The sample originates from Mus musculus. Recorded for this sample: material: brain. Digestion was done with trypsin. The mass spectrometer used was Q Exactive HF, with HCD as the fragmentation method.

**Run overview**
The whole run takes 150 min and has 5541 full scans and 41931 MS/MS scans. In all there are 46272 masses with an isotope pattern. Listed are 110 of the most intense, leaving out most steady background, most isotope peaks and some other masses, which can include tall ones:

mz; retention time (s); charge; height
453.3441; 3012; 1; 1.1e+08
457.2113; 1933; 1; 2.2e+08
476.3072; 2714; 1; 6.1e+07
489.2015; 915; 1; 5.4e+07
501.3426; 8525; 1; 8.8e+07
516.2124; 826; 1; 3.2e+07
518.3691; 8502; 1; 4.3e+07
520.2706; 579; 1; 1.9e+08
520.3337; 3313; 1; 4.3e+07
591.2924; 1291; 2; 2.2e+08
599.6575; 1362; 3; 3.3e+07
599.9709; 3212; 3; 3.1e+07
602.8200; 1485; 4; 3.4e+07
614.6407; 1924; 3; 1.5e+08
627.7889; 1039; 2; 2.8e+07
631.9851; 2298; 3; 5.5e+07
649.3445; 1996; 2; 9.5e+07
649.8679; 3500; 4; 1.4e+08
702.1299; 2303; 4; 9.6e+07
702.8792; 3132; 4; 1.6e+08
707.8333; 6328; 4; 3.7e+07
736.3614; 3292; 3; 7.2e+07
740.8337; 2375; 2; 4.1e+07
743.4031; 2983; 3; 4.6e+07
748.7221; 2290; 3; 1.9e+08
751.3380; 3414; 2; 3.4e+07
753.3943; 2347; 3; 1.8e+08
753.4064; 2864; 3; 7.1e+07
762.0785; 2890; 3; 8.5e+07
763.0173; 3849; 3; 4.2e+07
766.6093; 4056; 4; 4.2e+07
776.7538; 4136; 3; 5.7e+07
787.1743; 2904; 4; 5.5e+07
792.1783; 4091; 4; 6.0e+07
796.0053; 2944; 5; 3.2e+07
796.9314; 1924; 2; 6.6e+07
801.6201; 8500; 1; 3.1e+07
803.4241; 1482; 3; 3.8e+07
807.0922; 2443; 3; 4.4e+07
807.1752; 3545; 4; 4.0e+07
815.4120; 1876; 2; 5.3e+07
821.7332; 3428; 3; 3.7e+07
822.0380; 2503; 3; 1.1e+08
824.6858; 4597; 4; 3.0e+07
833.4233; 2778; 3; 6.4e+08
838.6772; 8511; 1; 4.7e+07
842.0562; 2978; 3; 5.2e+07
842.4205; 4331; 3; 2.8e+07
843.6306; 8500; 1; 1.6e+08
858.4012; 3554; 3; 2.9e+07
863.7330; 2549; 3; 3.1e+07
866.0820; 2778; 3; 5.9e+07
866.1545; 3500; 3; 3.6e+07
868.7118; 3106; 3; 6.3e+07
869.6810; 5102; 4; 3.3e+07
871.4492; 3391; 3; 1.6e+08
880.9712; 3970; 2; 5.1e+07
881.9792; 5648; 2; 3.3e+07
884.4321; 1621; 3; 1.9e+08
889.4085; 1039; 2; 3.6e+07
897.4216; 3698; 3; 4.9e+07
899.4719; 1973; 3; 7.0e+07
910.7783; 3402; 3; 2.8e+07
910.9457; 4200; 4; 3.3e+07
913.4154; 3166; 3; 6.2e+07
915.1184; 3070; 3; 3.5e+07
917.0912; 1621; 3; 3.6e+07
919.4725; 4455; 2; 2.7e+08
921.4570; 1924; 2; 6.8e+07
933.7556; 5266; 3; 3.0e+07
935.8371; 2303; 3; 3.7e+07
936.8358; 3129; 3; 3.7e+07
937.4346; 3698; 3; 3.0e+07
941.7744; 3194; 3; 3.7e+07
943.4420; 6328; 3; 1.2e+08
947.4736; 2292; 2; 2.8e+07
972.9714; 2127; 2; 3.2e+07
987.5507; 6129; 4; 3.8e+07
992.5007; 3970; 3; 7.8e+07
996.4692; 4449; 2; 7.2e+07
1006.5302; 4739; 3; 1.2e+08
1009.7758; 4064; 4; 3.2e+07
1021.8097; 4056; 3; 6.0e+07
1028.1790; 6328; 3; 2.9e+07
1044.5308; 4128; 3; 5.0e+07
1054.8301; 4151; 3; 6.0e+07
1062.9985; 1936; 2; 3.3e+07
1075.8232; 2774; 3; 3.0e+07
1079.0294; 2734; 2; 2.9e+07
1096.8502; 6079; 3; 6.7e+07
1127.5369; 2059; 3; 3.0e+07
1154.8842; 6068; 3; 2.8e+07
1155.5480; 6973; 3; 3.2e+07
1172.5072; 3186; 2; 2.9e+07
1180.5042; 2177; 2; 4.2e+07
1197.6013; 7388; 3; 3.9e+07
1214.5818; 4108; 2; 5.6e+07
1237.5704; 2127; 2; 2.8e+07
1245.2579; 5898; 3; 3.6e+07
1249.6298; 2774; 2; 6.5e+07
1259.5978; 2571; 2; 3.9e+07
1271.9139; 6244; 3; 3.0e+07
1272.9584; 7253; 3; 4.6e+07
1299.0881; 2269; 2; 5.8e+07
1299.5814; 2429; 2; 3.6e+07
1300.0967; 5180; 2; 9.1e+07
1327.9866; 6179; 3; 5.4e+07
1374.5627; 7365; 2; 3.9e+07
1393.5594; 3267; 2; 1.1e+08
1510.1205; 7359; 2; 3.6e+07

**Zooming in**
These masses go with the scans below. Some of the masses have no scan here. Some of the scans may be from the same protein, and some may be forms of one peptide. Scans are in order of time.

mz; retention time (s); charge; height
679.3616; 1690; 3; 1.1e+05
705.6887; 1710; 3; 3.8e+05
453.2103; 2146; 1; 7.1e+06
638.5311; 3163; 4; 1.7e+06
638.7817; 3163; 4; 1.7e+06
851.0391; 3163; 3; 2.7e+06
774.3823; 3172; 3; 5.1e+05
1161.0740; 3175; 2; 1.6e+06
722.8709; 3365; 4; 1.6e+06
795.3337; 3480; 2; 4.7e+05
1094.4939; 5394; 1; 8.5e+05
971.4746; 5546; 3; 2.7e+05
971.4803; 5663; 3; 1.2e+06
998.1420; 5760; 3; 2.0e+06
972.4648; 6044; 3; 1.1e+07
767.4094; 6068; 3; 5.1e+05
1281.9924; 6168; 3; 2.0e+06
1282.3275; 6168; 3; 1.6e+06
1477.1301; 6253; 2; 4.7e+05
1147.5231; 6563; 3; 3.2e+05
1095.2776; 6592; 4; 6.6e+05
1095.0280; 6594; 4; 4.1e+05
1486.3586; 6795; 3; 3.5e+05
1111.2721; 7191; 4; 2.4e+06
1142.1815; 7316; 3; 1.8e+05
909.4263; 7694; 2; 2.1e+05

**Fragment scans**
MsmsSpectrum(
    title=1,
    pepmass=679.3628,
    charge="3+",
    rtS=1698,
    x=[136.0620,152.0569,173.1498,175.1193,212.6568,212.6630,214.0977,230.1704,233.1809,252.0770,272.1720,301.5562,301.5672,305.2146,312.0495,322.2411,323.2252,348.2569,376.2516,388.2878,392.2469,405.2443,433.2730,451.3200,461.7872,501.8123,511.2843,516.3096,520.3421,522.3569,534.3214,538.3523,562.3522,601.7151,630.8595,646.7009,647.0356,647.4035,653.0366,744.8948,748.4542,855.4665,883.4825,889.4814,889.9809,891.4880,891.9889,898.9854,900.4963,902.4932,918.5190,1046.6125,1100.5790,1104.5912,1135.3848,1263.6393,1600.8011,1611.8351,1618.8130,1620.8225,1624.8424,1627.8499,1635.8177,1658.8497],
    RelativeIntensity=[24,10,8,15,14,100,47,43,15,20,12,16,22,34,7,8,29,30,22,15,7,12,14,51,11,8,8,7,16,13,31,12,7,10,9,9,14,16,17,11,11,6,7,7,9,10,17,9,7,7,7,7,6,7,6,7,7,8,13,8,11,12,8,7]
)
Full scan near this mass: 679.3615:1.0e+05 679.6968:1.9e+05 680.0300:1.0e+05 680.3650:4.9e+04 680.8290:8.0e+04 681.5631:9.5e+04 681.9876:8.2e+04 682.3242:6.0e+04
Call: (tmtpro)-AGTITS(ph)TPNRN(deam)SK(tmtpro)
How sure: 0.70
Other possibilities: (tmtpro)-AGTITS(ph)TPN(deam)RNSK(tmtpro) [0.10]
From: Protein phosphatase 1H (Ppm1h, Q3UYC0), if the peptide is right
Peak annotations (first sequence):
cleaved tag 305.2146
a1 348.2569
b1 376.2516
y4++ 405.2443
b2 433.2730
y1 451.3200
b3-H2O 516.3096
y2-H2O 520.3421
b3 534.3214
y2 538.3523
prec-H3PO4+++ 646.7009
prec-H3PO4+++ isotope 647.0356
b4 647.4035
b5 748.4542
b7-H3PO4 918.5190
y7-NH3 1104.5912

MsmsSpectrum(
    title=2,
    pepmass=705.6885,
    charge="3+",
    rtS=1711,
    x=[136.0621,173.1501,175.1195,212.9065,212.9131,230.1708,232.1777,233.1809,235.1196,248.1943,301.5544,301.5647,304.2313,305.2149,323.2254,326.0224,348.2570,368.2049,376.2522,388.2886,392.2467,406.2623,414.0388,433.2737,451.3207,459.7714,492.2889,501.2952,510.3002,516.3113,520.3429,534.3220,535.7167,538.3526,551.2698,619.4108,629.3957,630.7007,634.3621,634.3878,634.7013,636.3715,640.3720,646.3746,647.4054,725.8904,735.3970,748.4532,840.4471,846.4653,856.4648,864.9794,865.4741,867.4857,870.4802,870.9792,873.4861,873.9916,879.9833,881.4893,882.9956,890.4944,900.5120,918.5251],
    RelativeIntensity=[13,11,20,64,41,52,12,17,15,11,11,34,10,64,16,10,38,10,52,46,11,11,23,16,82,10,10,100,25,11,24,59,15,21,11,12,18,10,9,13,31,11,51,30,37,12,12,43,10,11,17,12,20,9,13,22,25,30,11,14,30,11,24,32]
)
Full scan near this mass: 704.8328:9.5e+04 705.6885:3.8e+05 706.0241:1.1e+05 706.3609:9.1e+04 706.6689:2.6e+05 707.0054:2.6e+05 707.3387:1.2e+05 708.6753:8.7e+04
Call: (tmtpro)-AGTITST(ph)PNRNS(ph)K(tmtpro)
How sure: 0.70
Other possibilities: (tmtpro)-AGTITS(ph)TPNRNS(ph)K(tmtpro) [0.30]
From: Protein phosphatase 1H (Ppm1h, Q3UYC0)
Peak annotations (first sequence):
cleaved tag 305.2149
a1 348.2570
PNR internal 368.2049
b1 376.2522
b2 433.2737
y1 451.3207
y6-H3PO4++ 501.2952
b3-H2O 516.3113
y2-H3PO4 520.3429
b3 534.3220
a4 619.4108
b4-H2O 629.3957
y3-H3PO4 634.3878
b4 647.4054
b5 748.4532
b7-H3PO4 918.5251

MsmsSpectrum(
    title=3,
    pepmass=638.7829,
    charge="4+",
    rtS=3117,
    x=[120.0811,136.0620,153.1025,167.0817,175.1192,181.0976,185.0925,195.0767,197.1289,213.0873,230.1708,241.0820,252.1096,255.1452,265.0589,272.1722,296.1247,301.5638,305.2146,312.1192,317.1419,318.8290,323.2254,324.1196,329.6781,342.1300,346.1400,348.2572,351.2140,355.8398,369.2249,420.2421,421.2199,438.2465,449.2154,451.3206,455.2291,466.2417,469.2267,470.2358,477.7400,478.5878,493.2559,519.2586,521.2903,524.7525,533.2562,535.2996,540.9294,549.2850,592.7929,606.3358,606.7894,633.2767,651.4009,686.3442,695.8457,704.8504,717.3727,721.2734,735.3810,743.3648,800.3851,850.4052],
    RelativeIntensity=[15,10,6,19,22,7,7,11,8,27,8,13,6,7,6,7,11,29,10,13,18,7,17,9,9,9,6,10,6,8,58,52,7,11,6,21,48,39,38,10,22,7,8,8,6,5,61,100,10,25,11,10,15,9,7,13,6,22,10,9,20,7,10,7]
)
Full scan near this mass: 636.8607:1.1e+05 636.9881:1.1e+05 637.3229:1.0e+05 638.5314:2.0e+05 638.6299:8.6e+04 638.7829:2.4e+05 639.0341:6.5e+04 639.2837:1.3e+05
Call: (tmtpro)-DEHGGHQFLT(ph)PDEAPS(ph)PPR via the M+1 peak
How sure: 0.99
From: Palmitoyltransferase ZDHHC14 (Zdhhc14, Q8BQQ1)
Peak annotations:
imm(F) 120.0811
y1 175.1192
PD-CO internal 185.0925
PD internal 213.0873
HGG internal 252.1096
y2-NH3 255.1452
PS(ph) internal 265.0589
y2 272.1722
cleaved tag 305.2146
y5++ 317.1419
PDE-H2O internal 324.1196
PDE internal 342.1300
y3-H2O 351.2140
b7+++ 355.8398
y3 369.2249
b1 420.2421
y4-H3PO4 438.2465
b6++ 469.2267
a2 521.2903
b7++ 533.2562
y5-H3PO4 535.2996
b2 549.2850
y6-H3PO4 606.3358
b8++ 606.7894
y5 633.2767
b3 686.3442
b10-H3PO4++ 704.8504
y7-H3PO4 735.3810
b4 743.3648
b5 800.3851
y8-H3PO4 850.4052

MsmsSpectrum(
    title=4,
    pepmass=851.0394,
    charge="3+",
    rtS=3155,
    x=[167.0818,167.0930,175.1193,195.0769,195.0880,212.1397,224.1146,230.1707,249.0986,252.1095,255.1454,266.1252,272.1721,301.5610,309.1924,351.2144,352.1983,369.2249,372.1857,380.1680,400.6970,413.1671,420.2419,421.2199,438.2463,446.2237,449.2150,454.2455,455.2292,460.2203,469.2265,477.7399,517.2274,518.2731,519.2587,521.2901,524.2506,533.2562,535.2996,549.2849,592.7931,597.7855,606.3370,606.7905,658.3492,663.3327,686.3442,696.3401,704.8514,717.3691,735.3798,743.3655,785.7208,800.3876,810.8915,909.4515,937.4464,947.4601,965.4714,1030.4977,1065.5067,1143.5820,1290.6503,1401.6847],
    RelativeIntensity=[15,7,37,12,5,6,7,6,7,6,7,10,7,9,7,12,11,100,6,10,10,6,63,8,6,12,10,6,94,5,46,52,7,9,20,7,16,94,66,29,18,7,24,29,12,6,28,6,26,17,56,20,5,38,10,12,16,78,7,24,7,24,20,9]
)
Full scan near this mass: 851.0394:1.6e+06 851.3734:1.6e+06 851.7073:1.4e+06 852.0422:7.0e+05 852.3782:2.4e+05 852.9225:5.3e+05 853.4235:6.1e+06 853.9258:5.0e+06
Call: (tmtpro)-DEHGGHQFLT(ph)PDEAPS(ph)PPR
How sure: 0.99
From: Palmitoyltransferase ZDHHC14 (Zdhhc14, Q8BQQ1)
Peak annotations:
HG-CO internal 167.0930
y1 175.1193
HG internal 195.0880
HGG internal 252.1095
y2-NH3 255.1454
HQ internal 266.1252
y2 272.1721
y3-H2O 351.2144
y3-NH3 352.1983
y3 369.2249
b4++ 372.1857
GGHQ internal 380.1680
b5++ 400.6970
PDEA internal 413.1671
b1 420.2419
y4-H3PO4 438.2463
b6-H2O++ 460.2203
b6++ 469.2265
a2 521.2901
b7-H2O++ 524.2506
b7++ 533.2562
y5-H3PO4 535.2996
b2 549.2849
b8-H2O++ 597.7855
y6-H3PO4 606.3370
b8++ 606.7905
a3 658.3492
b9++ 663.3327
b3 686.3442
b10-H3PO4++ 704.8514
y7-H3PO4 735.3798
b4 743.3655
b5 800.3876
b12-H3PO4++ 810.8915
a6 909.4515
b6 937.4464
y9-H3PO4 947.4601
b7 1065.5067

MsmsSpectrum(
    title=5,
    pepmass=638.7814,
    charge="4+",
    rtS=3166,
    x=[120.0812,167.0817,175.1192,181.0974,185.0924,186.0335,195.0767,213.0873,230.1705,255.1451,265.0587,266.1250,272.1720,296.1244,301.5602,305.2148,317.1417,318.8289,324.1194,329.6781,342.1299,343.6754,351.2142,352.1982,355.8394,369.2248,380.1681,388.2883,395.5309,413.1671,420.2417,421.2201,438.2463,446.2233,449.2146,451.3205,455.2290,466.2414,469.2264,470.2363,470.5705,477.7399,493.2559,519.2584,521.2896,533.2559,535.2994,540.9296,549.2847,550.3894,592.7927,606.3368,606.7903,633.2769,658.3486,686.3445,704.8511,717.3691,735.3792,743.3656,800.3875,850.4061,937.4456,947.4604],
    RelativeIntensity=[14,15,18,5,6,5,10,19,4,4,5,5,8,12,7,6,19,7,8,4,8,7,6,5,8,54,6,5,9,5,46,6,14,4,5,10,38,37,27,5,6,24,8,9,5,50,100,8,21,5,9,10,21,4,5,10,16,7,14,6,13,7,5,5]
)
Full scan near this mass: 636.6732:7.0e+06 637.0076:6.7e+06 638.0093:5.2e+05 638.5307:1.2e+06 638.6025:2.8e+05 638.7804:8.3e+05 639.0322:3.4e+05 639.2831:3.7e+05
Call: (tmtpro)-DEHGGHQFLT(ph)PDEAPS(ph)PPR via the M+1 peak
How sure: 0.99
From: Palmitoyltransferase ZDHHC14 (Zdhhc14, Q8BQQ1)
Peak annotations:
imm(F) 120.0812
y1 175.1192
PD-CO internal 185.0924
PD internal 213.0873
y2-NH3 255.1451
PS(ph) internal 265.0587
HQ internal 266.1250
y2 272.1720
cleaved tag 305.2148
y5++ 317.1417
PDE-H2O internal 324.1194
PDE internal 342.1299
b3++ 343.6754
y3-H2O 351.2142
y3-NH3 352.1982
b7+++ 355.8394
y3 369.2248
GGHQ internal 380.1681
PDEA internal 413.1671
b1 420.2417
y4-H3PO4 438.2463
b6++ 469.2264
a2 521.2896
b7++ 533.2559
y5-H3PO4 535.2994
b2 549.2847
y6-H3PO4 606.3368
b8++ 606.7903
y5 633.2769
a3 658.3486
b3 686.3445
b10-H3PO4++ 704.8511
y7-H3PO4 735.3792
b4 743.3656
b5 800.3875
y8-H3PO4 850.4061
b6 937.4456
y9-H3PO4 947.4604

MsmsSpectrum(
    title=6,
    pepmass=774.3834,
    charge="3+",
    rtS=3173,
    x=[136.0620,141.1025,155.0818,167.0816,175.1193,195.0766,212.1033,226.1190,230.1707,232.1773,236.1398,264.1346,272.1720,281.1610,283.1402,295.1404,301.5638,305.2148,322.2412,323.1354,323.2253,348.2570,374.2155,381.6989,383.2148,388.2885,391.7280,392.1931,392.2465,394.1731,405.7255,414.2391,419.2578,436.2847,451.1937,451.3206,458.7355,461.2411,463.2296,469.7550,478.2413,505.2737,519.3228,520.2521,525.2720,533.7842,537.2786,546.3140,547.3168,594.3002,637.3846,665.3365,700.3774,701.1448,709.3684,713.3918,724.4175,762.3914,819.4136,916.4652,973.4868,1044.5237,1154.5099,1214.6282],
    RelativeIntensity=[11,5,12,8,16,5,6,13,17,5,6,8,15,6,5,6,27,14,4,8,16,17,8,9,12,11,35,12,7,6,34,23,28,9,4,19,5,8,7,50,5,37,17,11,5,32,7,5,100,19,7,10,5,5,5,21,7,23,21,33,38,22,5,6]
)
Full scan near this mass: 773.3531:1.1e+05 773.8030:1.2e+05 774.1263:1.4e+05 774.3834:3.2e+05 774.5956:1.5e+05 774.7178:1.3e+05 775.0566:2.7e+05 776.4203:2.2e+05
Call: (tmtpro)-NQPS(ph)PQAGLAGPGPAGYGAAR
How sure: 0.99
From: Synaptojanin-1 (Synj1, Q8CHC4)
Peak annotations:
GP internal 155.0818
y1 175.1193
GPG internal 212.1033
QP internal 226.1190
AGPG internal 283.1402
cleaved tag 305.2148
y4 374.2155
y8++ 381.6989
b1 419.2578
y10++ 458.7355
a2 519.3228
y5-NH3 520.2521
y5 537.2786
b2 547.3168
y6 594.3002
y7 665.3365
b4-H3PO4 713.3918
y8 762.3914
y9 819.4136
y10 916.4652
y11 973.4868
y12 1044.5237
y14 1214.6282

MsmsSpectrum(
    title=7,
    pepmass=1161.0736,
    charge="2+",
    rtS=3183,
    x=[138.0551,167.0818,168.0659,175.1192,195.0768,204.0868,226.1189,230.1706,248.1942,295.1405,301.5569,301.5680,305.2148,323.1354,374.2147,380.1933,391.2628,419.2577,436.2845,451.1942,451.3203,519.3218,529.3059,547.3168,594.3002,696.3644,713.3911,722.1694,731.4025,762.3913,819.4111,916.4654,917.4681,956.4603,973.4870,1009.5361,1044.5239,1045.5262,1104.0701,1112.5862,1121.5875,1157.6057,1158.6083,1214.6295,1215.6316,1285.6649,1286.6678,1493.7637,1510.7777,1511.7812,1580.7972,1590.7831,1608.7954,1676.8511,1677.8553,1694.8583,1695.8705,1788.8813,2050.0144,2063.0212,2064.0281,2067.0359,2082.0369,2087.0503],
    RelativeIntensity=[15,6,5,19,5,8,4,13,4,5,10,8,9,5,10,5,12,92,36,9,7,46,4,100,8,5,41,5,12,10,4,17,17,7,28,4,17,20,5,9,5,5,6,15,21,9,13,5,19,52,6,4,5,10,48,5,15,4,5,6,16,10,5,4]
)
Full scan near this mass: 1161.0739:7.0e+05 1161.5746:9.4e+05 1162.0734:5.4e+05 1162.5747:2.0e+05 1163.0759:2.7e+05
Same neutral mass as scan 6, in a different charge state and at about the same time. Recurring here: scan 6's y4, y6, y8, y9, y10, y11, y12 and y14.
Call: (tmtpro)-NQPS(ph)PQAGLAGPGPAGYGAAR
How sure: 0.99
From: Synaptojanin-1 (Synj1, Q8CHC4)
Peak annotations:
y1 175.1192
QP internal 226.1189
cleaved tag 305.2148
y4 374.2147
PGPAG internal 380.1933
a1 391.2628
b1 419.2577
a2 519.3218
b2-H2O 529.3059
b2 547.3168
y6 594.3002
b4-H3PO4 713.3911
y8 762.3913
y9 819.4111
y10 916.4654
y10 isotope 917.4681
y11-NH3 956.4603
y11 973.4870
b7-H3PO4 1009.5361
y12 1044.5239
y12 isotope 1045.5262
y13 1157.6057
y13 isotope 1158.6083
y14 1214.6295
y14 isotope 1215.6316
y15 1285.6649
y15 isotope 1286.6678
y17-NH3 1493.7637
y17 1510.7777
y19-H3PO4 1676.8511

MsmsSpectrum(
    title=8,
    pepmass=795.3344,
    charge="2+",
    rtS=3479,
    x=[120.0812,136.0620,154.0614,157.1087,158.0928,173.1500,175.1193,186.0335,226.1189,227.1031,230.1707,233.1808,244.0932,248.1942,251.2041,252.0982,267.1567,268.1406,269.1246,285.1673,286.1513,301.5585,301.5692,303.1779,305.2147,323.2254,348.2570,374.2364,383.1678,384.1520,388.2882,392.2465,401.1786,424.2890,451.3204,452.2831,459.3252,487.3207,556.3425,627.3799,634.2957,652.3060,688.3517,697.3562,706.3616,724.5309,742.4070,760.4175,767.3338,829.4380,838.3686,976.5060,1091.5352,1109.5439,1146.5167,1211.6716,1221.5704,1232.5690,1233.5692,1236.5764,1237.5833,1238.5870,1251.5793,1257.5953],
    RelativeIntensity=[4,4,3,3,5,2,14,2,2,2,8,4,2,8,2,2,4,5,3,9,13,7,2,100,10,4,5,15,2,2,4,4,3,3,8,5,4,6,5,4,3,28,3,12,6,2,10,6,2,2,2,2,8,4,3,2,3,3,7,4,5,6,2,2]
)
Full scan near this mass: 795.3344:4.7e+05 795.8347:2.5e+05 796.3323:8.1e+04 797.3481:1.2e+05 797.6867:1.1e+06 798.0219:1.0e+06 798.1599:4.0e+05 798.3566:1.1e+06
Call: (tmtpro)-S(ph)IS(ph)ADSFDQR
How sure: 0.98
From: B-cell CLL/lymphoma 9 protein (Bcl9, Q9D219)
Peak annotations:
imm(F) 120.0812
y1-H2O 157.1087
y1-NH3 158.0928
y1 175.1193
DQ internal 244.0932
y2-H2O 285.1673
y2-NH3 286.1513
y2 303.1779
cleaved tag 305.2147
y3-NH3 401.1786
b2-H3PO4 487.3207
y5-H2O 634.2957
y5 652.3060
y6 767.3338
y7 838.3686

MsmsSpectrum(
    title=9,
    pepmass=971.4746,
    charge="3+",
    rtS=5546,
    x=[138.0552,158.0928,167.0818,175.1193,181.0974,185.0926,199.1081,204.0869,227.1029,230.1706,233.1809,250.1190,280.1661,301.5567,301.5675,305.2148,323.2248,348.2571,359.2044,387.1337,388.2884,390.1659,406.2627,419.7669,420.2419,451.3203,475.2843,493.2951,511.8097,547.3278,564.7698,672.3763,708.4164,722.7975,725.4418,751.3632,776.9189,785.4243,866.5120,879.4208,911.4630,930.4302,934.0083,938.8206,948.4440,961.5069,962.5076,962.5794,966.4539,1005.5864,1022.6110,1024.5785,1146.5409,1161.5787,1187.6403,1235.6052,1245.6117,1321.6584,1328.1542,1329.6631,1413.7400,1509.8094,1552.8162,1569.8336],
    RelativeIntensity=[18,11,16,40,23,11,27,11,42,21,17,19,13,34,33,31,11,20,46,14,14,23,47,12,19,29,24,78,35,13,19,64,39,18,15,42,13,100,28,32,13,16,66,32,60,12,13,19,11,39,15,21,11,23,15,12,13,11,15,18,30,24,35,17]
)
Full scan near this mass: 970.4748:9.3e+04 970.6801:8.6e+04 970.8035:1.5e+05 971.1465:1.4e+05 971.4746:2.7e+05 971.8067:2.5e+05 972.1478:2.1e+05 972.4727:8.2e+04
Call: [+304.2071]-TSPC[+58.0055]QS[+79.9663]PTVPEYSAPSLPIRPSR
How sure: 0.85
From: Synaptojanin-1 (Synj1, Q8CHC4)
Peak annotations:
y1-NH3 158.0928
SP-H2O internal 167.0818
y1 175.1193
PT-H2O internal 181.0974
SP internal 185.0926
PT internal 199.1081
PE internal 227.1029
cleaved tag 305.2148
y3 359.2044
PC[+58.0055]Q internal 387.1337
PEY internal 390.1659
b1 406.2627
y7++ 419.7669
b2-H2O 475.2843
b2 493.2951
y9++ 511.8097
y10++ 547.3278
y12++ 672.3763
y6-NH3 708.4164
y6 725.4418
b4 751.3632
y14++ 785.4243
b5 879.4208
y17++ 934.0083
prec-H3PO4+++ 938.8206
b6-H3PO4 948.4440
y9-NH3 1005.5864
y9 1022.6110
b8-H3PO4 1146.5409
y21-H3PO4++ 1161.5787
b9-H3PO4 1245.6117
y14-NH3 1552.8162
y14 1569.8336

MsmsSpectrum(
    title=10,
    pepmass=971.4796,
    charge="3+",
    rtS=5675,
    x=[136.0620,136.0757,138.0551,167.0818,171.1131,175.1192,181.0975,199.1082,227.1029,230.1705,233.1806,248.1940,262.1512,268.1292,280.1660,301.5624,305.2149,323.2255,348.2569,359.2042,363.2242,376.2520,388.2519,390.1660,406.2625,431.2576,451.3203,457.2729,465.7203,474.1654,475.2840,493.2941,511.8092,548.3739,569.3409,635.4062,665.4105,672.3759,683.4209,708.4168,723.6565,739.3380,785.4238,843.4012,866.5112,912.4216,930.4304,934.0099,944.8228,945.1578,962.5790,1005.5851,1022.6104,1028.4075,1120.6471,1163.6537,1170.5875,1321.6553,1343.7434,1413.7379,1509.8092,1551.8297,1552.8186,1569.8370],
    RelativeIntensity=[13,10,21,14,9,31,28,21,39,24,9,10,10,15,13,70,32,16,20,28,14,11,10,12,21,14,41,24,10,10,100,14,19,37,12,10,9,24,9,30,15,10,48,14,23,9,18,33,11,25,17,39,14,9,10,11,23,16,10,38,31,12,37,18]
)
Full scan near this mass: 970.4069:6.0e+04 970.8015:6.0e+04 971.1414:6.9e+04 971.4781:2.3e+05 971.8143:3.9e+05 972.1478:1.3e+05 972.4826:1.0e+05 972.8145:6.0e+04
The same precursor as scan 9, but 2 min later. A modification may sit on another residue here, which would move the fragments between the two sites. The peaks in common include scan 9's y1, y3, y9, y9++, y12++, y14, y14++ and y17++.
Call: [+304.2071]-TS[+79.9663]PC[+58.0055]QSPTVPEYSAPSLPIRPSR
How sure: 0.55
Other possibilities: [+304.2071]-TSPC[+58.0055]QS[+79.9663]PTVPEYSAPSLPIRPSR [0.30]
From: Synaptojanin-1 (Synj1, Q8CHC4)
Peak annotations (first sequence):
imm(Y) 136.0757
y1 175.1192
y2 262.1512
cleaved tag 305.2149
y3 359.2042
y6++ 363.2242
PEY internal 390.1660
b1 406.2625
PC[+58.0055]QS internal 474.1654
b2-H3PO4 475.2840
y9++ 511.8092
y12++ 672.3759
y6-NH3 708.4168
y14++ 785.4238
y17++ 934.0099
y9-NH3 1005.5851
y9 1022.6104
b6-H2O 1028.4075
y11-NH3 1163.6537
y21++ 1170.5875
y12 1343.7434
y14-H2O 1551.8297
y14-NH3 1552.8186
y14 1569.8370

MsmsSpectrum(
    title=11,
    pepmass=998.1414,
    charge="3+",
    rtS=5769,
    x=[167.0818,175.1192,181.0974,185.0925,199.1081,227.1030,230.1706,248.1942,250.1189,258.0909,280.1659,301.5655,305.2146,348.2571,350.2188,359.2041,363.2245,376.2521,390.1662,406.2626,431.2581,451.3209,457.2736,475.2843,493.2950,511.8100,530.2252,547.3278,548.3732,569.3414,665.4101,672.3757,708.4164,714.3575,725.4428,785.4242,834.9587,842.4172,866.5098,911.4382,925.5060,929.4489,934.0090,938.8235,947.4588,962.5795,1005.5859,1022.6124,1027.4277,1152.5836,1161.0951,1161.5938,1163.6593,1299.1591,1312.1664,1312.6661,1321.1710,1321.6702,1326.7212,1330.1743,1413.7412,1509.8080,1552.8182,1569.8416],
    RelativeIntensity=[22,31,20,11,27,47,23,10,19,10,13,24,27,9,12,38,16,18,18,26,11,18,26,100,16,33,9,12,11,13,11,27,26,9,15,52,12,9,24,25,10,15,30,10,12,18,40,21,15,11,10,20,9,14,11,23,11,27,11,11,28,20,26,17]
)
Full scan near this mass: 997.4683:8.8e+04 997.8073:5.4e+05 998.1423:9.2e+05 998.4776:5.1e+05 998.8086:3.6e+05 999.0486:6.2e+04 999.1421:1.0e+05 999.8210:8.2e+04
Relative to scan 9, the neutral mass is about 80.00 Da heavier. The peaks in common include that scan's y6, y9, y9++, y10++, y12++, y14, y14++ and y17++.
Call: [+304.2071]-TS[+79.9663]PC[+58.0055]QS[+79.9663]PTVPEYSAPSLPIRPSR
How sure: 0.85
From: Synaptojanin-1 (Synj1, Q8CHC4)
Peak annotations:
PS-H2O internal 167.0818
y1 175.1192
PT-H2O internal 181.0974
PS internal 185.0925
PT internal 199.1081
PE internal 227.1030
cleaved tag 305.2146
y3 359.2041
y6++ 363.2245
PEY internal 390.1662
b1 406.2626
b2-H3PO4 475.2843
y9++ 511.8100
y10++ 547.3278
y12++ 672.3757
y6-NH3 708.4164
y6 725.4428
y14++ 785.4242
y15++ 834.9587
y17++ 934.0090
y9-NH3 1005.5859
y9 1022.6124
y11-NH3 1163.6593
y12-NH3 1326.7212
y14-NH3 1552.8182
y14 1569.8416

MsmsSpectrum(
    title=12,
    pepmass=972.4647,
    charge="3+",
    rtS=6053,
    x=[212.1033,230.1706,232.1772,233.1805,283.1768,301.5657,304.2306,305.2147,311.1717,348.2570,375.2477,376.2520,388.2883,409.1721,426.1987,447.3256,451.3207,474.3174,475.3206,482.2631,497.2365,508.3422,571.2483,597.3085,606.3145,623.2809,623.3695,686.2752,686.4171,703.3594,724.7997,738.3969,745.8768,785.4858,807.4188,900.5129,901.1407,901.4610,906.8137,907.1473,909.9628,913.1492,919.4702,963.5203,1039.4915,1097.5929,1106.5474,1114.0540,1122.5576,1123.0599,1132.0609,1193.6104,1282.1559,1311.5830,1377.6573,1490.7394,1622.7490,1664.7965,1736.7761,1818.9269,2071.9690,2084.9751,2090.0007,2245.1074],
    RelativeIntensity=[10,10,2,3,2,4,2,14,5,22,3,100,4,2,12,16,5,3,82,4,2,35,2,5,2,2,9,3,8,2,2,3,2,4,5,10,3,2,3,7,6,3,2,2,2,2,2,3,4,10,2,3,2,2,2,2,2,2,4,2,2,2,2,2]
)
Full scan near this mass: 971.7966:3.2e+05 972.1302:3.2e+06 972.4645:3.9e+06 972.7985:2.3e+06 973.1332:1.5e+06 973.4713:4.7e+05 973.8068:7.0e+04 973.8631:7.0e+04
Call: unassigned

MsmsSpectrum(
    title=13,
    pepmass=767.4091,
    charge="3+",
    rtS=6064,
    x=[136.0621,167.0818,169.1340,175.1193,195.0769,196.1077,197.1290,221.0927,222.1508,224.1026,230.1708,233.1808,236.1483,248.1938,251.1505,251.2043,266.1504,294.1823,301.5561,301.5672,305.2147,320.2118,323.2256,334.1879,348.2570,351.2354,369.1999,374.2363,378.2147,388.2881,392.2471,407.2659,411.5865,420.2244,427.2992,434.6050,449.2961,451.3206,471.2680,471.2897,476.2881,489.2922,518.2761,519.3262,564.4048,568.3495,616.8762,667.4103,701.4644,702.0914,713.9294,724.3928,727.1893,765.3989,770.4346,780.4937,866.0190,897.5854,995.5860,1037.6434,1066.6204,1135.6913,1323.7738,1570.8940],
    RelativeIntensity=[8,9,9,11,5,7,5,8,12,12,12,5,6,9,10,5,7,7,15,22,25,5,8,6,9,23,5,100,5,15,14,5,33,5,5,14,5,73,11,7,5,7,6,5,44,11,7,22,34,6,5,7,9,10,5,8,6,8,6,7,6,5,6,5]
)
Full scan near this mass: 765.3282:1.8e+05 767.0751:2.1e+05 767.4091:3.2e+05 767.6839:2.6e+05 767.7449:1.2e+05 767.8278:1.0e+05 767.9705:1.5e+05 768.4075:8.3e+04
Call: (tmtpro)-S(ph)PPVLGSAAAS(ph)PVHLK(tmtpro) via the M+1 peak
How sure: 0.98
From: B-cell CLL/lymphoma 9 protein (Bcl9, Q9D219)
Peak annotations:
PPV internal 294.1823
cleaved tag 305.2147
PVH internal 334.1879
y3++ 351.2354
PPVL internal 407.2659
y5++ 449.2961
y1 451.3206
b2-H3PO4 471.2897
y7-H3PO4++ 519.3262
y2 564.4048
b4-H3PO4 667.4103
y3 701.4644
b5-H3PO4 780.4937
y5 897.5854
b8-H3PO4 995.5860
y7-H3PO4 1037.6434
b9-H3PO4 1066.6204
y11-H3PO4 1323.7738

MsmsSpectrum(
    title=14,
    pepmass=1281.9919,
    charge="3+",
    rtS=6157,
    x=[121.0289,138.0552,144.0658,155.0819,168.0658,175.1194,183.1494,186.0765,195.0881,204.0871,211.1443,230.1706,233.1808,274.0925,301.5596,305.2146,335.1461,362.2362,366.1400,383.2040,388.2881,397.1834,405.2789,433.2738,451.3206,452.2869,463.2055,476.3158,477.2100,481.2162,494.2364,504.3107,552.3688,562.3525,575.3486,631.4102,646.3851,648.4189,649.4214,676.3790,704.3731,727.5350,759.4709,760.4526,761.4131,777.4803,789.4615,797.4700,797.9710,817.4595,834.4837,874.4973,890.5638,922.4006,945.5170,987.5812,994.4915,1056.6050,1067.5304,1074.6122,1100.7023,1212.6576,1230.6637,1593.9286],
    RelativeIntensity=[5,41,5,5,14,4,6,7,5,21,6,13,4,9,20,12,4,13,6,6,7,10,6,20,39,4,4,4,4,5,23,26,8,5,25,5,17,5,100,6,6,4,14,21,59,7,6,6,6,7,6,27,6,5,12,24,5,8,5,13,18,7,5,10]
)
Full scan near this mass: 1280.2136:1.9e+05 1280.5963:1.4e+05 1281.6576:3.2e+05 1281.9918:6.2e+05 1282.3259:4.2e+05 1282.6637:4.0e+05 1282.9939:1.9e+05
Call: (tmtpro)-GAAAADLLSSS(ph)PESQHGGTQPPGGGQPLLQPTK(tmtpro) via the M+1 peak
How sure: 0.70
Other possibilities: (tmtpro)-GAAAADLLSS(ph)SPESQHGGTQPPGGGQPLLQPTK(tmtpro) via the M+1 peak [0.10]; (tmtpro)-GAAAADLLSSSPES(ph)QHGGTQPPGGGQPLLQPTK(tmtpro) via the M+1 peak [0.10]; (tmtpro)-GAAAADLLSSSPESQHGGT(ph)QPPGGGQPLLQPTK(tmtpro) via the M+1 peak [0.05]
From: Tyrosine-protein phosphatase non-receptor type 23 (Ptpn23, Q6PB44)
Peak annotations (first sequence):
PG internal 155.0819
PL-CO internal 183.1494
HG internal 195.0881
PL internal 211.1443
cleaved tag 305.2146
b1 362.2362
PGGGQ internal 397.1834
a2 405.2789
b2 433.2738
y1 451.3206
QPLL internal 452.2869
a3 476.3158
PPGGGQ internal 494.2364
b3 504.3107
y2 552.3688
b4 575.3486
y3-H2O 631.4102
b5 646.3851
y3 649.4214
y4-H2O 759.4709
y4-NH3 760.4526
b6 761.4131
y4 777.4803
y13++ 797.4700
y13++ isotope 797.9710
b7 874.4973
y5 890.5638
b8 987.5812
b9-H2O 1056.6050
b9 1074.6122
y7 1100.7023
b11-H3PO4 1230.6637
y13 1593.9286

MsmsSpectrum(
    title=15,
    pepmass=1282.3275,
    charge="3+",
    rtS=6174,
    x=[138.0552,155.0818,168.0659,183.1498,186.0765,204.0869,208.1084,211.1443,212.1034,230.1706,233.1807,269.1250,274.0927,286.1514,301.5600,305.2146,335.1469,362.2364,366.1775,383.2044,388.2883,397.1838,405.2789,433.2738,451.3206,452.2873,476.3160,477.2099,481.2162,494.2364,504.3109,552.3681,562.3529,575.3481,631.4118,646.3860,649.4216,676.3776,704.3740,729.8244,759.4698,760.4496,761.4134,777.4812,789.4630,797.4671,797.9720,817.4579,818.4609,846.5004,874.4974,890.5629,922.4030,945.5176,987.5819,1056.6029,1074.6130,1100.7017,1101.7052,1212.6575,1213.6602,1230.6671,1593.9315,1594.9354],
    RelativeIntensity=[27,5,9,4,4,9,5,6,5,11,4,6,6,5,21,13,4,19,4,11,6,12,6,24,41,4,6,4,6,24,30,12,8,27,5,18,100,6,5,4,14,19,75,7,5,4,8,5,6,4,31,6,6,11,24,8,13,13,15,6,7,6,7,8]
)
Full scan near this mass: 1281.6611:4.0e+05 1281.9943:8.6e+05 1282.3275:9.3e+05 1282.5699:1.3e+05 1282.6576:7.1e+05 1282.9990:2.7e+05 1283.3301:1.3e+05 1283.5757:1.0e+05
Call: (tmtpro)-GAAAADLLSSS(ph)PESQHGGTQPPGGGQPLLQPTK(tmtpro) via the M+2 peak
How sure: 0.75
Other possibilities: (tmtpro)-GAAAADLLSS(ph)SPESQHGGTQPPGGGQPLLQPTK(tmtpro) via the M+2 peak [0.10]; (tmtpro)-GAAAADLLSSSPES(ph)QHGGTQPPGGGQPLLQPTK(tmtpro) via the M+2 peak [0.10]; (tmtpro)-GAAAADLLSSSPESQHGGT(ph)QPPGGGQPLLQPTK(tmtpro) via the M+2 peak [0.05]
From: Tyrosine-protein phosphatase non-receptor type 23 (Ptpn23, Q6PB44)
Peak annotations (first sequence):
PG internal 155.0818
PL-CO internal 183.1498
PL internal 211.1443
PGG internal 212.1034
PGGG internal 269.1250
cleaved tag 305.2146
b1 362.2364
PPGGG internal 366.1775
PGGGQ internal 397.1838
a2 405.2789
b2 433.2738
y1 451.3206
QPLL internal 452.2873
a3 476.3160
PPGGGQ internal 494.2364
b3 504.3109
y2 552.3681
b4 575.3481
y3-H2O 631.4118
b5 646.3860
y3 649.4216
y4-H2O 759.4698
y4-NH3 760.4496
b6 761.4134
y4 777.4812
y13++ 797.4671
y13++ isotope 797.9720
a7 846.5004
b7 874.4974
y5 890.5629
b8 987.5819
b9-H2O 1056.6029
b9 1074.6130
y7 1100.7017
y7 isotope 1101.7052
b11-H3PO4 1230.6671
y13 1593.9315
y13 isotope 1594.9354

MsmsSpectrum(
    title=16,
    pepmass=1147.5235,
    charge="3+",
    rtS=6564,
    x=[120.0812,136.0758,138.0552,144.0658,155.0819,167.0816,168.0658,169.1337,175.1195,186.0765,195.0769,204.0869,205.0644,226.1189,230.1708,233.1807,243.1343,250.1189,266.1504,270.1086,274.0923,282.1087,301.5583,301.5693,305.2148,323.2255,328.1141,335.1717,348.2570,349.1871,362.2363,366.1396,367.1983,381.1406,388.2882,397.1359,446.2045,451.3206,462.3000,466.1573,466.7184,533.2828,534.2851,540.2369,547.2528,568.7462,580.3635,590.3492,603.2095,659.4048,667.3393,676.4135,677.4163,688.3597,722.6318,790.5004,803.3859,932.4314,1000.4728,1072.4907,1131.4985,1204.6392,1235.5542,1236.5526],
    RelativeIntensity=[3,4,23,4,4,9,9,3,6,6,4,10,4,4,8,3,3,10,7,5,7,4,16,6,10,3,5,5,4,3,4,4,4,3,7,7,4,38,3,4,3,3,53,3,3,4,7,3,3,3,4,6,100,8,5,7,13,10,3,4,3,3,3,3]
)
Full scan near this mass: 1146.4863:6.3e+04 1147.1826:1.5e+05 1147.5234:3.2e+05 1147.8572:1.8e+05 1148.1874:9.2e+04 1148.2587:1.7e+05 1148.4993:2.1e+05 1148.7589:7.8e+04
Call: (tmtpro)-GGDPGDEM(ox)GVLEVES(ph)PVS(ph)PDDSLPEK(tmtpro) via the M+1 peak
How sure: 0.85
From: TBC1 domain family member 4 (Tbc1d4, Q8BYJ6)
Peak annotations:
PG internal 155.0819
M(ox)G internal 205.0644
LE internal 243.1343
GDP internal 270.1086
cleaved tag 305.2148
PDD internal 328.1141
b1 362.2363
y1 451.3206
b3 534.2851
y2 580.3635
PGDEM(ox)G internal 603.2095
y3-H2O 659.4048
y3 677.4163
b5 688.3597
y4 790.5004
b6 803.3859
b7 932.4314
b9-CH4SO 1072.4907
y8 1204.6392
b10 1235.5542
b10 isotope 1236.5526

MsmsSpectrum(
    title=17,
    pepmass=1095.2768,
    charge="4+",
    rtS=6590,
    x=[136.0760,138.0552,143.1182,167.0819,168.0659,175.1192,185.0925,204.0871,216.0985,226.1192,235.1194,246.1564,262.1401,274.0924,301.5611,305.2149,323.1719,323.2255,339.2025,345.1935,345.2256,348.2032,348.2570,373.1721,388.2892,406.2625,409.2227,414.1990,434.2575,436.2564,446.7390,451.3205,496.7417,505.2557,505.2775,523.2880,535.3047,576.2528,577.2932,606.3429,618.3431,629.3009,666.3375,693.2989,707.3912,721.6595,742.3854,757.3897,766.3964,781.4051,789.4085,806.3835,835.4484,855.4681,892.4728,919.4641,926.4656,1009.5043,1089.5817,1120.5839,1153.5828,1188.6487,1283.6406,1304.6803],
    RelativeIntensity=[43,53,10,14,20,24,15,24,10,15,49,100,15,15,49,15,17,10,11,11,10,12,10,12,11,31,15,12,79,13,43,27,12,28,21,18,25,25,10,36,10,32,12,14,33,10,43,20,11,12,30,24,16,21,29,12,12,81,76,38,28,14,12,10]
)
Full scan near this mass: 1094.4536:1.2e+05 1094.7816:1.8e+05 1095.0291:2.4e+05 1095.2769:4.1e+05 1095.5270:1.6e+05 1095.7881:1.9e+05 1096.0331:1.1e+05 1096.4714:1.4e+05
Call: (tmtpro)-EPSGNHT(ph)PPQLSPSLSQSTYTTGGSLDVPHIIM(ox)QGDAR via the M+2 peak
How sure: 0.90
From: Ankyrin repeat and sterile alpha motif domain-containing protein 1B (Anks1b, Q8BIZ1)
Peak annotations:
imm(Y) 136.0760
y1 175.1192
TGG internal 216.0985
y2 246.1564
cleaved tag 305.2149
PPQ internal 323.1719
PQL internal 339.2025
PHI internal 348.2032
GSLD internal 373.1721
a1 406.2625
b1 434.2575
PPQL internal 436.2564
b7-H3PO4++ 505.2557
PPQLS internal 523.2880
y10++ 577.2932
b3 618.3431
y6-CH4SO 629.3009
b10-H3PO4++ 666.3375
y6 693.2989
y7-CH4SO 742.3854
b12-H3PO4++ 766.3964
b5 789.4085
y7 806.3835
y8-CH4SO 855.4681
y8 919.4641
b6 926.4656
b7-H3PO4 1009.5043
y10-CH4SO 1089.5817
y10 1153.5828
y11-CH4SO 1188.6487

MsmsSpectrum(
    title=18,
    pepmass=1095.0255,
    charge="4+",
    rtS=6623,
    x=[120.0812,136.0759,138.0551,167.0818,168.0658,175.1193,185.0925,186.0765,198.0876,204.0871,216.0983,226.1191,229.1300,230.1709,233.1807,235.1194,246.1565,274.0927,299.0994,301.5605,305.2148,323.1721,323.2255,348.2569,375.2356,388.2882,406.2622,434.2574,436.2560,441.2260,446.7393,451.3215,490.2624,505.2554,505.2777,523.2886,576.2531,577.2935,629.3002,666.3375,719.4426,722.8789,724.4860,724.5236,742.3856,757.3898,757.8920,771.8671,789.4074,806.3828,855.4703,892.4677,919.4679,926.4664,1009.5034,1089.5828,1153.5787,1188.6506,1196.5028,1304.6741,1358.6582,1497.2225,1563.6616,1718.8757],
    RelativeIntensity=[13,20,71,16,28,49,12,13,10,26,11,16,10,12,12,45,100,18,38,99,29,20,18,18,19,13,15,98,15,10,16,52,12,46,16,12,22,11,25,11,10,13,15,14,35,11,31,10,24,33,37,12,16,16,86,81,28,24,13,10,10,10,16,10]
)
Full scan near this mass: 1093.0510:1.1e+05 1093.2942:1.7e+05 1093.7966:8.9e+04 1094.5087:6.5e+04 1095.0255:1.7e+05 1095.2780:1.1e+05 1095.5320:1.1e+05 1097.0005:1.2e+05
Call: (tmtpro)-EPSGNHT(ph)PPQLSPSLSQSTYTTGGSLDVPHIIM(ox)QGDAR via the M+1 peak
How sure: 0.75
Other possibilities: (tmtpro)-EPSGNHT(ph)PPQLSPSLSQ(deam)STYTTGGSLDVPHIIM(ox)QGDAR [0.15]
From: Ankyrin repeat and sterile alpha motif domain-containing protein 1B (Anks1b, Q8BIZ1)
Peak annotations (first sequence):
imm(Y) 136.0759
y1 175.1193
TGG-H2O internal 198.0876
TGG internal 216.0983
y2-NH3 229.1300
y2 246.1565
cleaved tag 305.2148
PPQ internal 323.1721
a1 406.2622
b1 434.2574
PPQL internal 436.2560
b7-H3PO4++ 505.2554
PPQLS internal 523.2886
y10++ 577.2935
y6-CH4SO 629.3002
b10-H3PO4++ 666.3375
b11-H3PO4++ 722.8789
y7-CH4SO 742.3856
b11++ 771.8671
b5 789.4074
y7 806.3828
y8-CH4SO 855.4703
y8 919.4679
b6 926.4664
b7-H3PO4 1009.5034
y10-CH4SO 1089.5828
y10 1153.5787
y11-CH4SO 1188.6506
y17-CH4SO 1718.8757

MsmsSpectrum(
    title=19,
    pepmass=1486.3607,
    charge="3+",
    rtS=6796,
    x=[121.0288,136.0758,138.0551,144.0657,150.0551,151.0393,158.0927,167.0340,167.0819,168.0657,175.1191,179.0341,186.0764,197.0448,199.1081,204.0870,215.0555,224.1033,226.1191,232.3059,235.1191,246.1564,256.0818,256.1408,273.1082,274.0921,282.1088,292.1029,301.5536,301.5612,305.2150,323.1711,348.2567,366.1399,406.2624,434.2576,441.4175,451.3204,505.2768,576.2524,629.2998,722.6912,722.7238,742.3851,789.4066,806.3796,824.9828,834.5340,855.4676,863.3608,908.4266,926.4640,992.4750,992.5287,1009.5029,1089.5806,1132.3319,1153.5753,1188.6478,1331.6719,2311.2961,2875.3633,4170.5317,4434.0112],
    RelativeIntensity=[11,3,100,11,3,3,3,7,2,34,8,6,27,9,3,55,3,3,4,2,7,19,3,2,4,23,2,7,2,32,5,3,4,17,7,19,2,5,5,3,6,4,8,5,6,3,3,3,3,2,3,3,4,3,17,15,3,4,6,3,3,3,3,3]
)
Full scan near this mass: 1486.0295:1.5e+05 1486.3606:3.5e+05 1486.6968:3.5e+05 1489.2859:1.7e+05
Call: (tmtpro)-EPSGNHT(ph)PPQLS(ph)PSLSQSTYTTGGSLDVPHIIM(ox)QGDAR via the M+1 peak
How sure: 0.15
Other possibilities: (tmtpro)-EPSGNHT(ph)PPQLSPSLSQSTYTTGGS(ph)LDVPHIIM(ox)QGDAR via the M+1 peak [0.10]; (tmtpro)-EPSGNHT(ph)PPQLSPSLSQS(ph)TYTTGGSLDVPHIIM(ox)QGDAR via the M+1 peak [0.05]
From: Ankyrin repeat and sterile alpha motif domain-containing protein 1B (Anks1b, Q8BIZ1), if the peptide is right
Peak annotations (first sequence):
imm(Y) 136.0758
y1-NH3 158.0927
y1 175.1191
y2 246.1564
cleaved tag 305.2150
a1 406.2624
b1 434.2576
y6-CH4SO 629.2998
y7-CH4SO 742.3851
b5 789.4066
y7 806.3796
y8-CH4SO 855.4676
b6 926.4640
y9-CH4SO 992.5287
b7-H3PO4 1009.5029
y10-CH4SO 1089.5806
y10 1153.5753
y11-CH4SO 1188.6478
b10-H3PO4 1331.6719

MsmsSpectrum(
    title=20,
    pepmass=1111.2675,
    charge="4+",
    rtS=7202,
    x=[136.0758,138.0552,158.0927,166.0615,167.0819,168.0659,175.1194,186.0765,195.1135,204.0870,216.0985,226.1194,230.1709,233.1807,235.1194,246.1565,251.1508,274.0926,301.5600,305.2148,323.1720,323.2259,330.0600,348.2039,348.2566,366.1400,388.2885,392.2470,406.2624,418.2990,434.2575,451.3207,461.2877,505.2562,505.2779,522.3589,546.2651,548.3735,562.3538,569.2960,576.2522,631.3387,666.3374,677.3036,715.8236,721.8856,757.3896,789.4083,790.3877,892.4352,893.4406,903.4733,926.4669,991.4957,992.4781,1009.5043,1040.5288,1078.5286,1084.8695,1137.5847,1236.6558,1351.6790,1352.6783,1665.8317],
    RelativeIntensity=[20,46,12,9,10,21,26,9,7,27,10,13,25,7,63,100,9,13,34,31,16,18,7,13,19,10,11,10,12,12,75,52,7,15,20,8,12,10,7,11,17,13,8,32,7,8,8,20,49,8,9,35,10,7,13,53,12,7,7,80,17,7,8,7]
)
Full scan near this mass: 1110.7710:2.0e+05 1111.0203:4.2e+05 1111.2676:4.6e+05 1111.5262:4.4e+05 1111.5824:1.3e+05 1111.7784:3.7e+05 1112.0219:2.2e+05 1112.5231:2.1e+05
Call: (tmtpro)-EPSGNHT(ph)PPQLS(ph)PSLSQSTYTTGGSLDVPHIIMQGDAR via the M+2 peak
How sure: 0.40
Other possibilities: (tmtpro)-EPSGNHT(ph)PPQLSPSLSQS(ph)TYTTGGSLDVPHIIMQGDAR via the M+2 peak [0.10]; (tmtpro)-EPSGNHT(ph)PPQLSPSLS(ph)QSTYTTGGSLDVPHIIMQGDAR via the M+2 peak [0.10]; (tmtpro)-EPSGNHT(ph)PPQLSPS(ph)LSQSTYTTGGSLDVPHIIMQGDAR via the M+2 peak [0.10]
From: Ankyrin repeat and sterile alpha motif domain-containing protein 1B (Anks1b, Q8BIZ1), if the peptide is right
Peak annotations (first sequence):
imm(Y) 136.0758
y1-NH3 158.0927
y1 175.1194
PP internal 195.1135
SQ internal 216.0985
PQ internal 226.1194
PH internal 235.1194
y2 246.1565
HI internal 251.1508
cleaved tag 305.2148
PPQ internal 323.1720
PHI internal 348.2039
a1 406.2624
b1 434.2575
PHII internal 461.2877
b7-H3PO4++ 505.2562
y5 546.2651
y10++ 569.2960
b10-H3PO4++ 666.3374
y6 677.3036
b5 789.4083
y7 790.3877
y8 903.4733
b6 926.4669
b7-H3PO4 1009.5043
y9 1040.5288
y10 1137.5847
y11 1236.6558
y12 1351.6790
y12 isotope 1352.6783
y16 1665.8317

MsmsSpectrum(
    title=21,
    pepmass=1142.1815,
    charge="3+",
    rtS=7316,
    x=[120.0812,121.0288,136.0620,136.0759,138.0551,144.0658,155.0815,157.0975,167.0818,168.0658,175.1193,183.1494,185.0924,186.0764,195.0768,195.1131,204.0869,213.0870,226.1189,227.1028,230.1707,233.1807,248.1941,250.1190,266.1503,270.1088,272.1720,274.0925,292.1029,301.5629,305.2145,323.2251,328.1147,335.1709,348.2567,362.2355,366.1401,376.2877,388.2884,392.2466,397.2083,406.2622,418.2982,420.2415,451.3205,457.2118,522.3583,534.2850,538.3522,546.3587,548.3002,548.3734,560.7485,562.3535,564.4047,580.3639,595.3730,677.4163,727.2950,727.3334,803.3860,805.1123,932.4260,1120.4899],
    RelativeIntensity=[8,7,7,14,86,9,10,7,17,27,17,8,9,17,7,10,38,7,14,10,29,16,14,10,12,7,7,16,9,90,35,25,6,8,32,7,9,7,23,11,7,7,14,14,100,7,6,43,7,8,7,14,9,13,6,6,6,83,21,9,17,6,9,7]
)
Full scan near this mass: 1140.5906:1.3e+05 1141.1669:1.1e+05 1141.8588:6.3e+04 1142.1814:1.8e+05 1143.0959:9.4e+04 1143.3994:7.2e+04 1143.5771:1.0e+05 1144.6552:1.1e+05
Call: (tmtpro)-GGDPGDEMGVLEVES(ph)PVS(ph)PDDSLPEK(tmtpro) via the M+1 peak
How sure: 0.55
Other possibilities: (tmtpro)-GGDPGDEMGVLEVESPVS(ph)PDDS(ph)LPEK(tmtpro) via the M+1 peak [0.20]; (tmtpro)-GGDPGDEMGVLEVES(ph)PVSPDDS(ph)LPEK(tmtpro) via the M+1 peak [0.15]
From: TBC1 domain family member 4 (Tbc1d4, Q8BYJ6)
Peak annotations (first sequence):
GDP internal 270.1088
cleaved tag 305.2145
PDD internal 328.1147
b1 362.2355
y1 451.3205
b3 534.2850
y2-H2O 562.3535
y2 580.3639
y3 677.4163
b6 803.3860
b7 932.4260
b9 1120.4899

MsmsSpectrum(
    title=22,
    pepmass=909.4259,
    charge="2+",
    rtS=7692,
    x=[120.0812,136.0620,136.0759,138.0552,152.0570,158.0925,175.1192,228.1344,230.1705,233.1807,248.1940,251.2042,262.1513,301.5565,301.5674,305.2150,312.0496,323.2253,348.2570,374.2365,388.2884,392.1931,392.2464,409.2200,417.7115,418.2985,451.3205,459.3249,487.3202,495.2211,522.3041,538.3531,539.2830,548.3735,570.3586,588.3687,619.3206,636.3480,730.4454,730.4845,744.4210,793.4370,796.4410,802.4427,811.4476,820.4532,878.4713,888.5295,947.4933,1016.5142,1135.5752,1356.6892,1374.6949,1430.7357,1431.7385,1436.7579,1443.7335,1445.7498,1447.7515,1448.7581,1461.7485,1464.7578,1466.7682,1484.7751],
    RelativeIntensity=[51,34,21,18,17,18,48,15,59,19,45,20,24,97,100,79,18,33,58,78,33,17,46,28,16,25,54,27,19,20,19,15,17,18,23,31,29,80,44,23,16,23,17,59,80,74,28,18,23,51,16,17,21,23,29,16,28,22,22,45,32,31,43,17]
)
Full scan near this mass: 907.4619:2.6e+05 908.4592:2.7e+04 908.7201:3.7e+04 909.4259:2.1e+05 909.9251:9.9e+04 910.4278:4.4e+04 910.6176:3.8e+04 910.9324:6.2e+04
Call: (tmtpro)-S(ph)LTSS(ph)LENIFSR
How sure: 0.60
Other possibilities: (tmtpro)-SLT(ph)SS(ph)LENIFSR [0.20]; (tmtpro)-SLTS(ph)S(ph)LENIFSR [0.10]; (tmtpro)-S(ph)LTS(ph)SLENIFSR [0.05]
From: TBC1 domain family member 4 (Tbc1d4, Q8BYJ6)
Peak annotations (first sequence):
imm(F) 120.0812
y1-NH3 158.0925
y1 175.1192
y2 262.1513
cleaved tag 305.2150
y3-NH3 392.1931
y3 409.2200
b2-H3PO4 487.3202
y4 522.3041
b3-H3PO4 588.3687
y5-NH3 619.3206
y5 636.3480
y7 878.4713
y8-H3PO4 947.4933
y10-H3PO4 1135.5752

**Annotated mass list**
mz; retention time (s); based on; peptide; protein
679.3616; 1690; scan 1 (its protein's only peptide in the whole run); (tmtpro)-AGTITS(ph)TPNRN(deam)SK(tmtpro) (uncertain); Ppm1h, if the peptide is right (rests on one peptide)
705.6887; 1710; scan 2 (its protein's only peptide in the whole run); (tmtpro)-AGTITST(ph)PNRNS(ph)K(tmtpro) (site uncertain); Ppm1h (rests on one peptide)
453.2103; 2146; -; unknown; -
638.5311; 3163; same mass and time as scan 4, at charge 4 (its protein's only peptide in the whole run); (tmtpro)-DEHGGHQFLT(ph)PDEAPS(ph)PPR; Zdhhc14 (rests on one peptide)
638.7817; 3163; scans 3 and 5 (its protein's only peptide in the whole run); (tmtpro)-DEHGGHQFLT(ph)PDEAPS(ph)PPR via the M+1 peak; Zdhhc14 (rests on one peptide)
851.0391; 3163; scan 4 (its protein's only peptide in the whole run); (tmtpro)-DEHGGHQFLT(ph)PDEAPS(ph)PPR; Zdhhc14 (rests on one peptide)
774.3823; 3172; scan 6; (tmtpro)-NQPS(ph)PQAGLAGPGPAGYGAAR; Synj1
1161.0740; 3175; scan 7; (tmtpro)-NQPS(ph)PQAGLAGPGPAGYGAAR; Synj1
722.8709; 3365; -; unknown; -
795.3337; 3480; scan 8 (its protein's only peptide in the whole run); (tmtpro)-S(ph)IS(ph)ADSFDQR; Bcl9 (rests on one peptide)
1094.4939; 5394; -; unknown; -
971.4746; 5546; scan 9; [+304.2071]-TSPC[+58.0055]QS[+79.9663]PTVPEYSAPSLPIRPSR; Synj1
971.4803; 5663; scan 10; [+304.2071]-TS[+79.9663]PC[+58.0055]QSPTVPEYSAPSLPIRPSR (site uncertain); Synj1
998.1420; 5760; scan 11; [+304.2071]-TS[+79.9663]PC[+58.0055]QS[+79.9663]PTVPEYSAPSLPIRPSR; Synj1
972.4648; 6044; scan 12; unknown; -
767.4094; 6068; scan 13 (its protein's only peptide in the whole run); (tmtpro)-S(ph)PPVLGSAAAS(ph)PVHLK(tmtpro) via the M+1 peak; Bcl9 (rests on one peptide)
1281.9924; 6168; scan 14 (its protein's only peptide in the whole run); (tmtpro)-GAAAADLLSSS(ph)PESQHGGTQPPGGGQPLLQPTK(tmtpro) via the M+1 peak (site uncertain); Ptpn23 (rests on one peptide)
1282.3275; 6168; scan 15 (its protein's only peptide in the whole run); (tmtpro)-GAAAADLLSSS(ph)PESQHGGTQPPGGGQPLLQPTK(tmtpro) via the M+2 peak (site uncertain); Ptpn23 (rests on one peptide)
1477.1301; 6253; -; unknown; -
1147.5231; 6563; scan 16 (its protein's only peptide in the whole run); (tmtpro)-GGDPGDEM(ox)GVLEVES(ph)PVS(ph)PDDSLPEK(tmtpro) via the M+1 peak; Tbc1d4 (rests on one peptide)
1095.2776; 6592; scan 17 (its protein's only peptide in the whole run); (tmtpro)-EPSGNHT(ph)PPQLSPSLSQSTYTTGGSLDVPHIIM(ox)QGDAR via the M+2 peak; Anks1b (rests on one peptide)
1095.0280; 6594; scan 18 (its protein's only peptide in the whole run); (tmtpro)-EPSGNHT(ph)PPQLSPSLSQSTYTTGGSLDVPHIIM(ox)QGDAR via the M+1 peak (uncertain); Anks1b (rests on one peptide)
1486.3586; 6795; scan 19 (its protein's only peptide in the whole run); (tmtpro)-EPSGNHT(ph)PPQLS(ph)PSLSQSTYTTGGSLDVPHIIM(ox)QGDAR via the M+1 peak (only a guess); Anks1b, if the peptide is right (rests on one peptide)
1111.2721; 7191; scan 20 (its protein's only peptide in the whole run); (tmtpro)-EPSGNHT(ph)PPQLS(ph)PSLSQSTYTTGGSLDVPHIIMQGDAR via the M+2 peak (only a guess); Anks1b, if the peptide is right (rests on one peptide)
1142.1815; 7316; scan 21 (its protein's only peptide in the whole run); (tmtpro)-GGDPGDEMGVLEVES(ph)PVS(ph)PDDSLPEK(tmtpro) via the M+1 peak (site uncertain); Tbc1d4 (rests on one peptide)
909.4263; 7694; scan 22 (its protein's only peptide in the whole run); (tmtpro)-S(ph)LTSS(ph)LENIFSR (site uncertain); Tbc1d4 (rests on one peptide)

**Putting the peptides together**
- Scans 6, 7, 9, 10 and 11: 2 peptides of Synaptojanin-1 (Synj1, Q8CHC4). These scans cover residues 1048-1070 and 1172-1192 of its 1574 residues.
- Scans 8 and 13: 2 peptides of B-cell CLL/lymphoma 9 protein (Bcl9, Q9D219). These scans cover residues 102-111 and 906-921 of its 1425 residues.
- Scans 16, 21 and 22: 2 peptides of TBC1 domain family member 4 (Tbc1d4, Q8BYJ6). These scans cover residues 244-269 and 573-584 of its 1307 residues.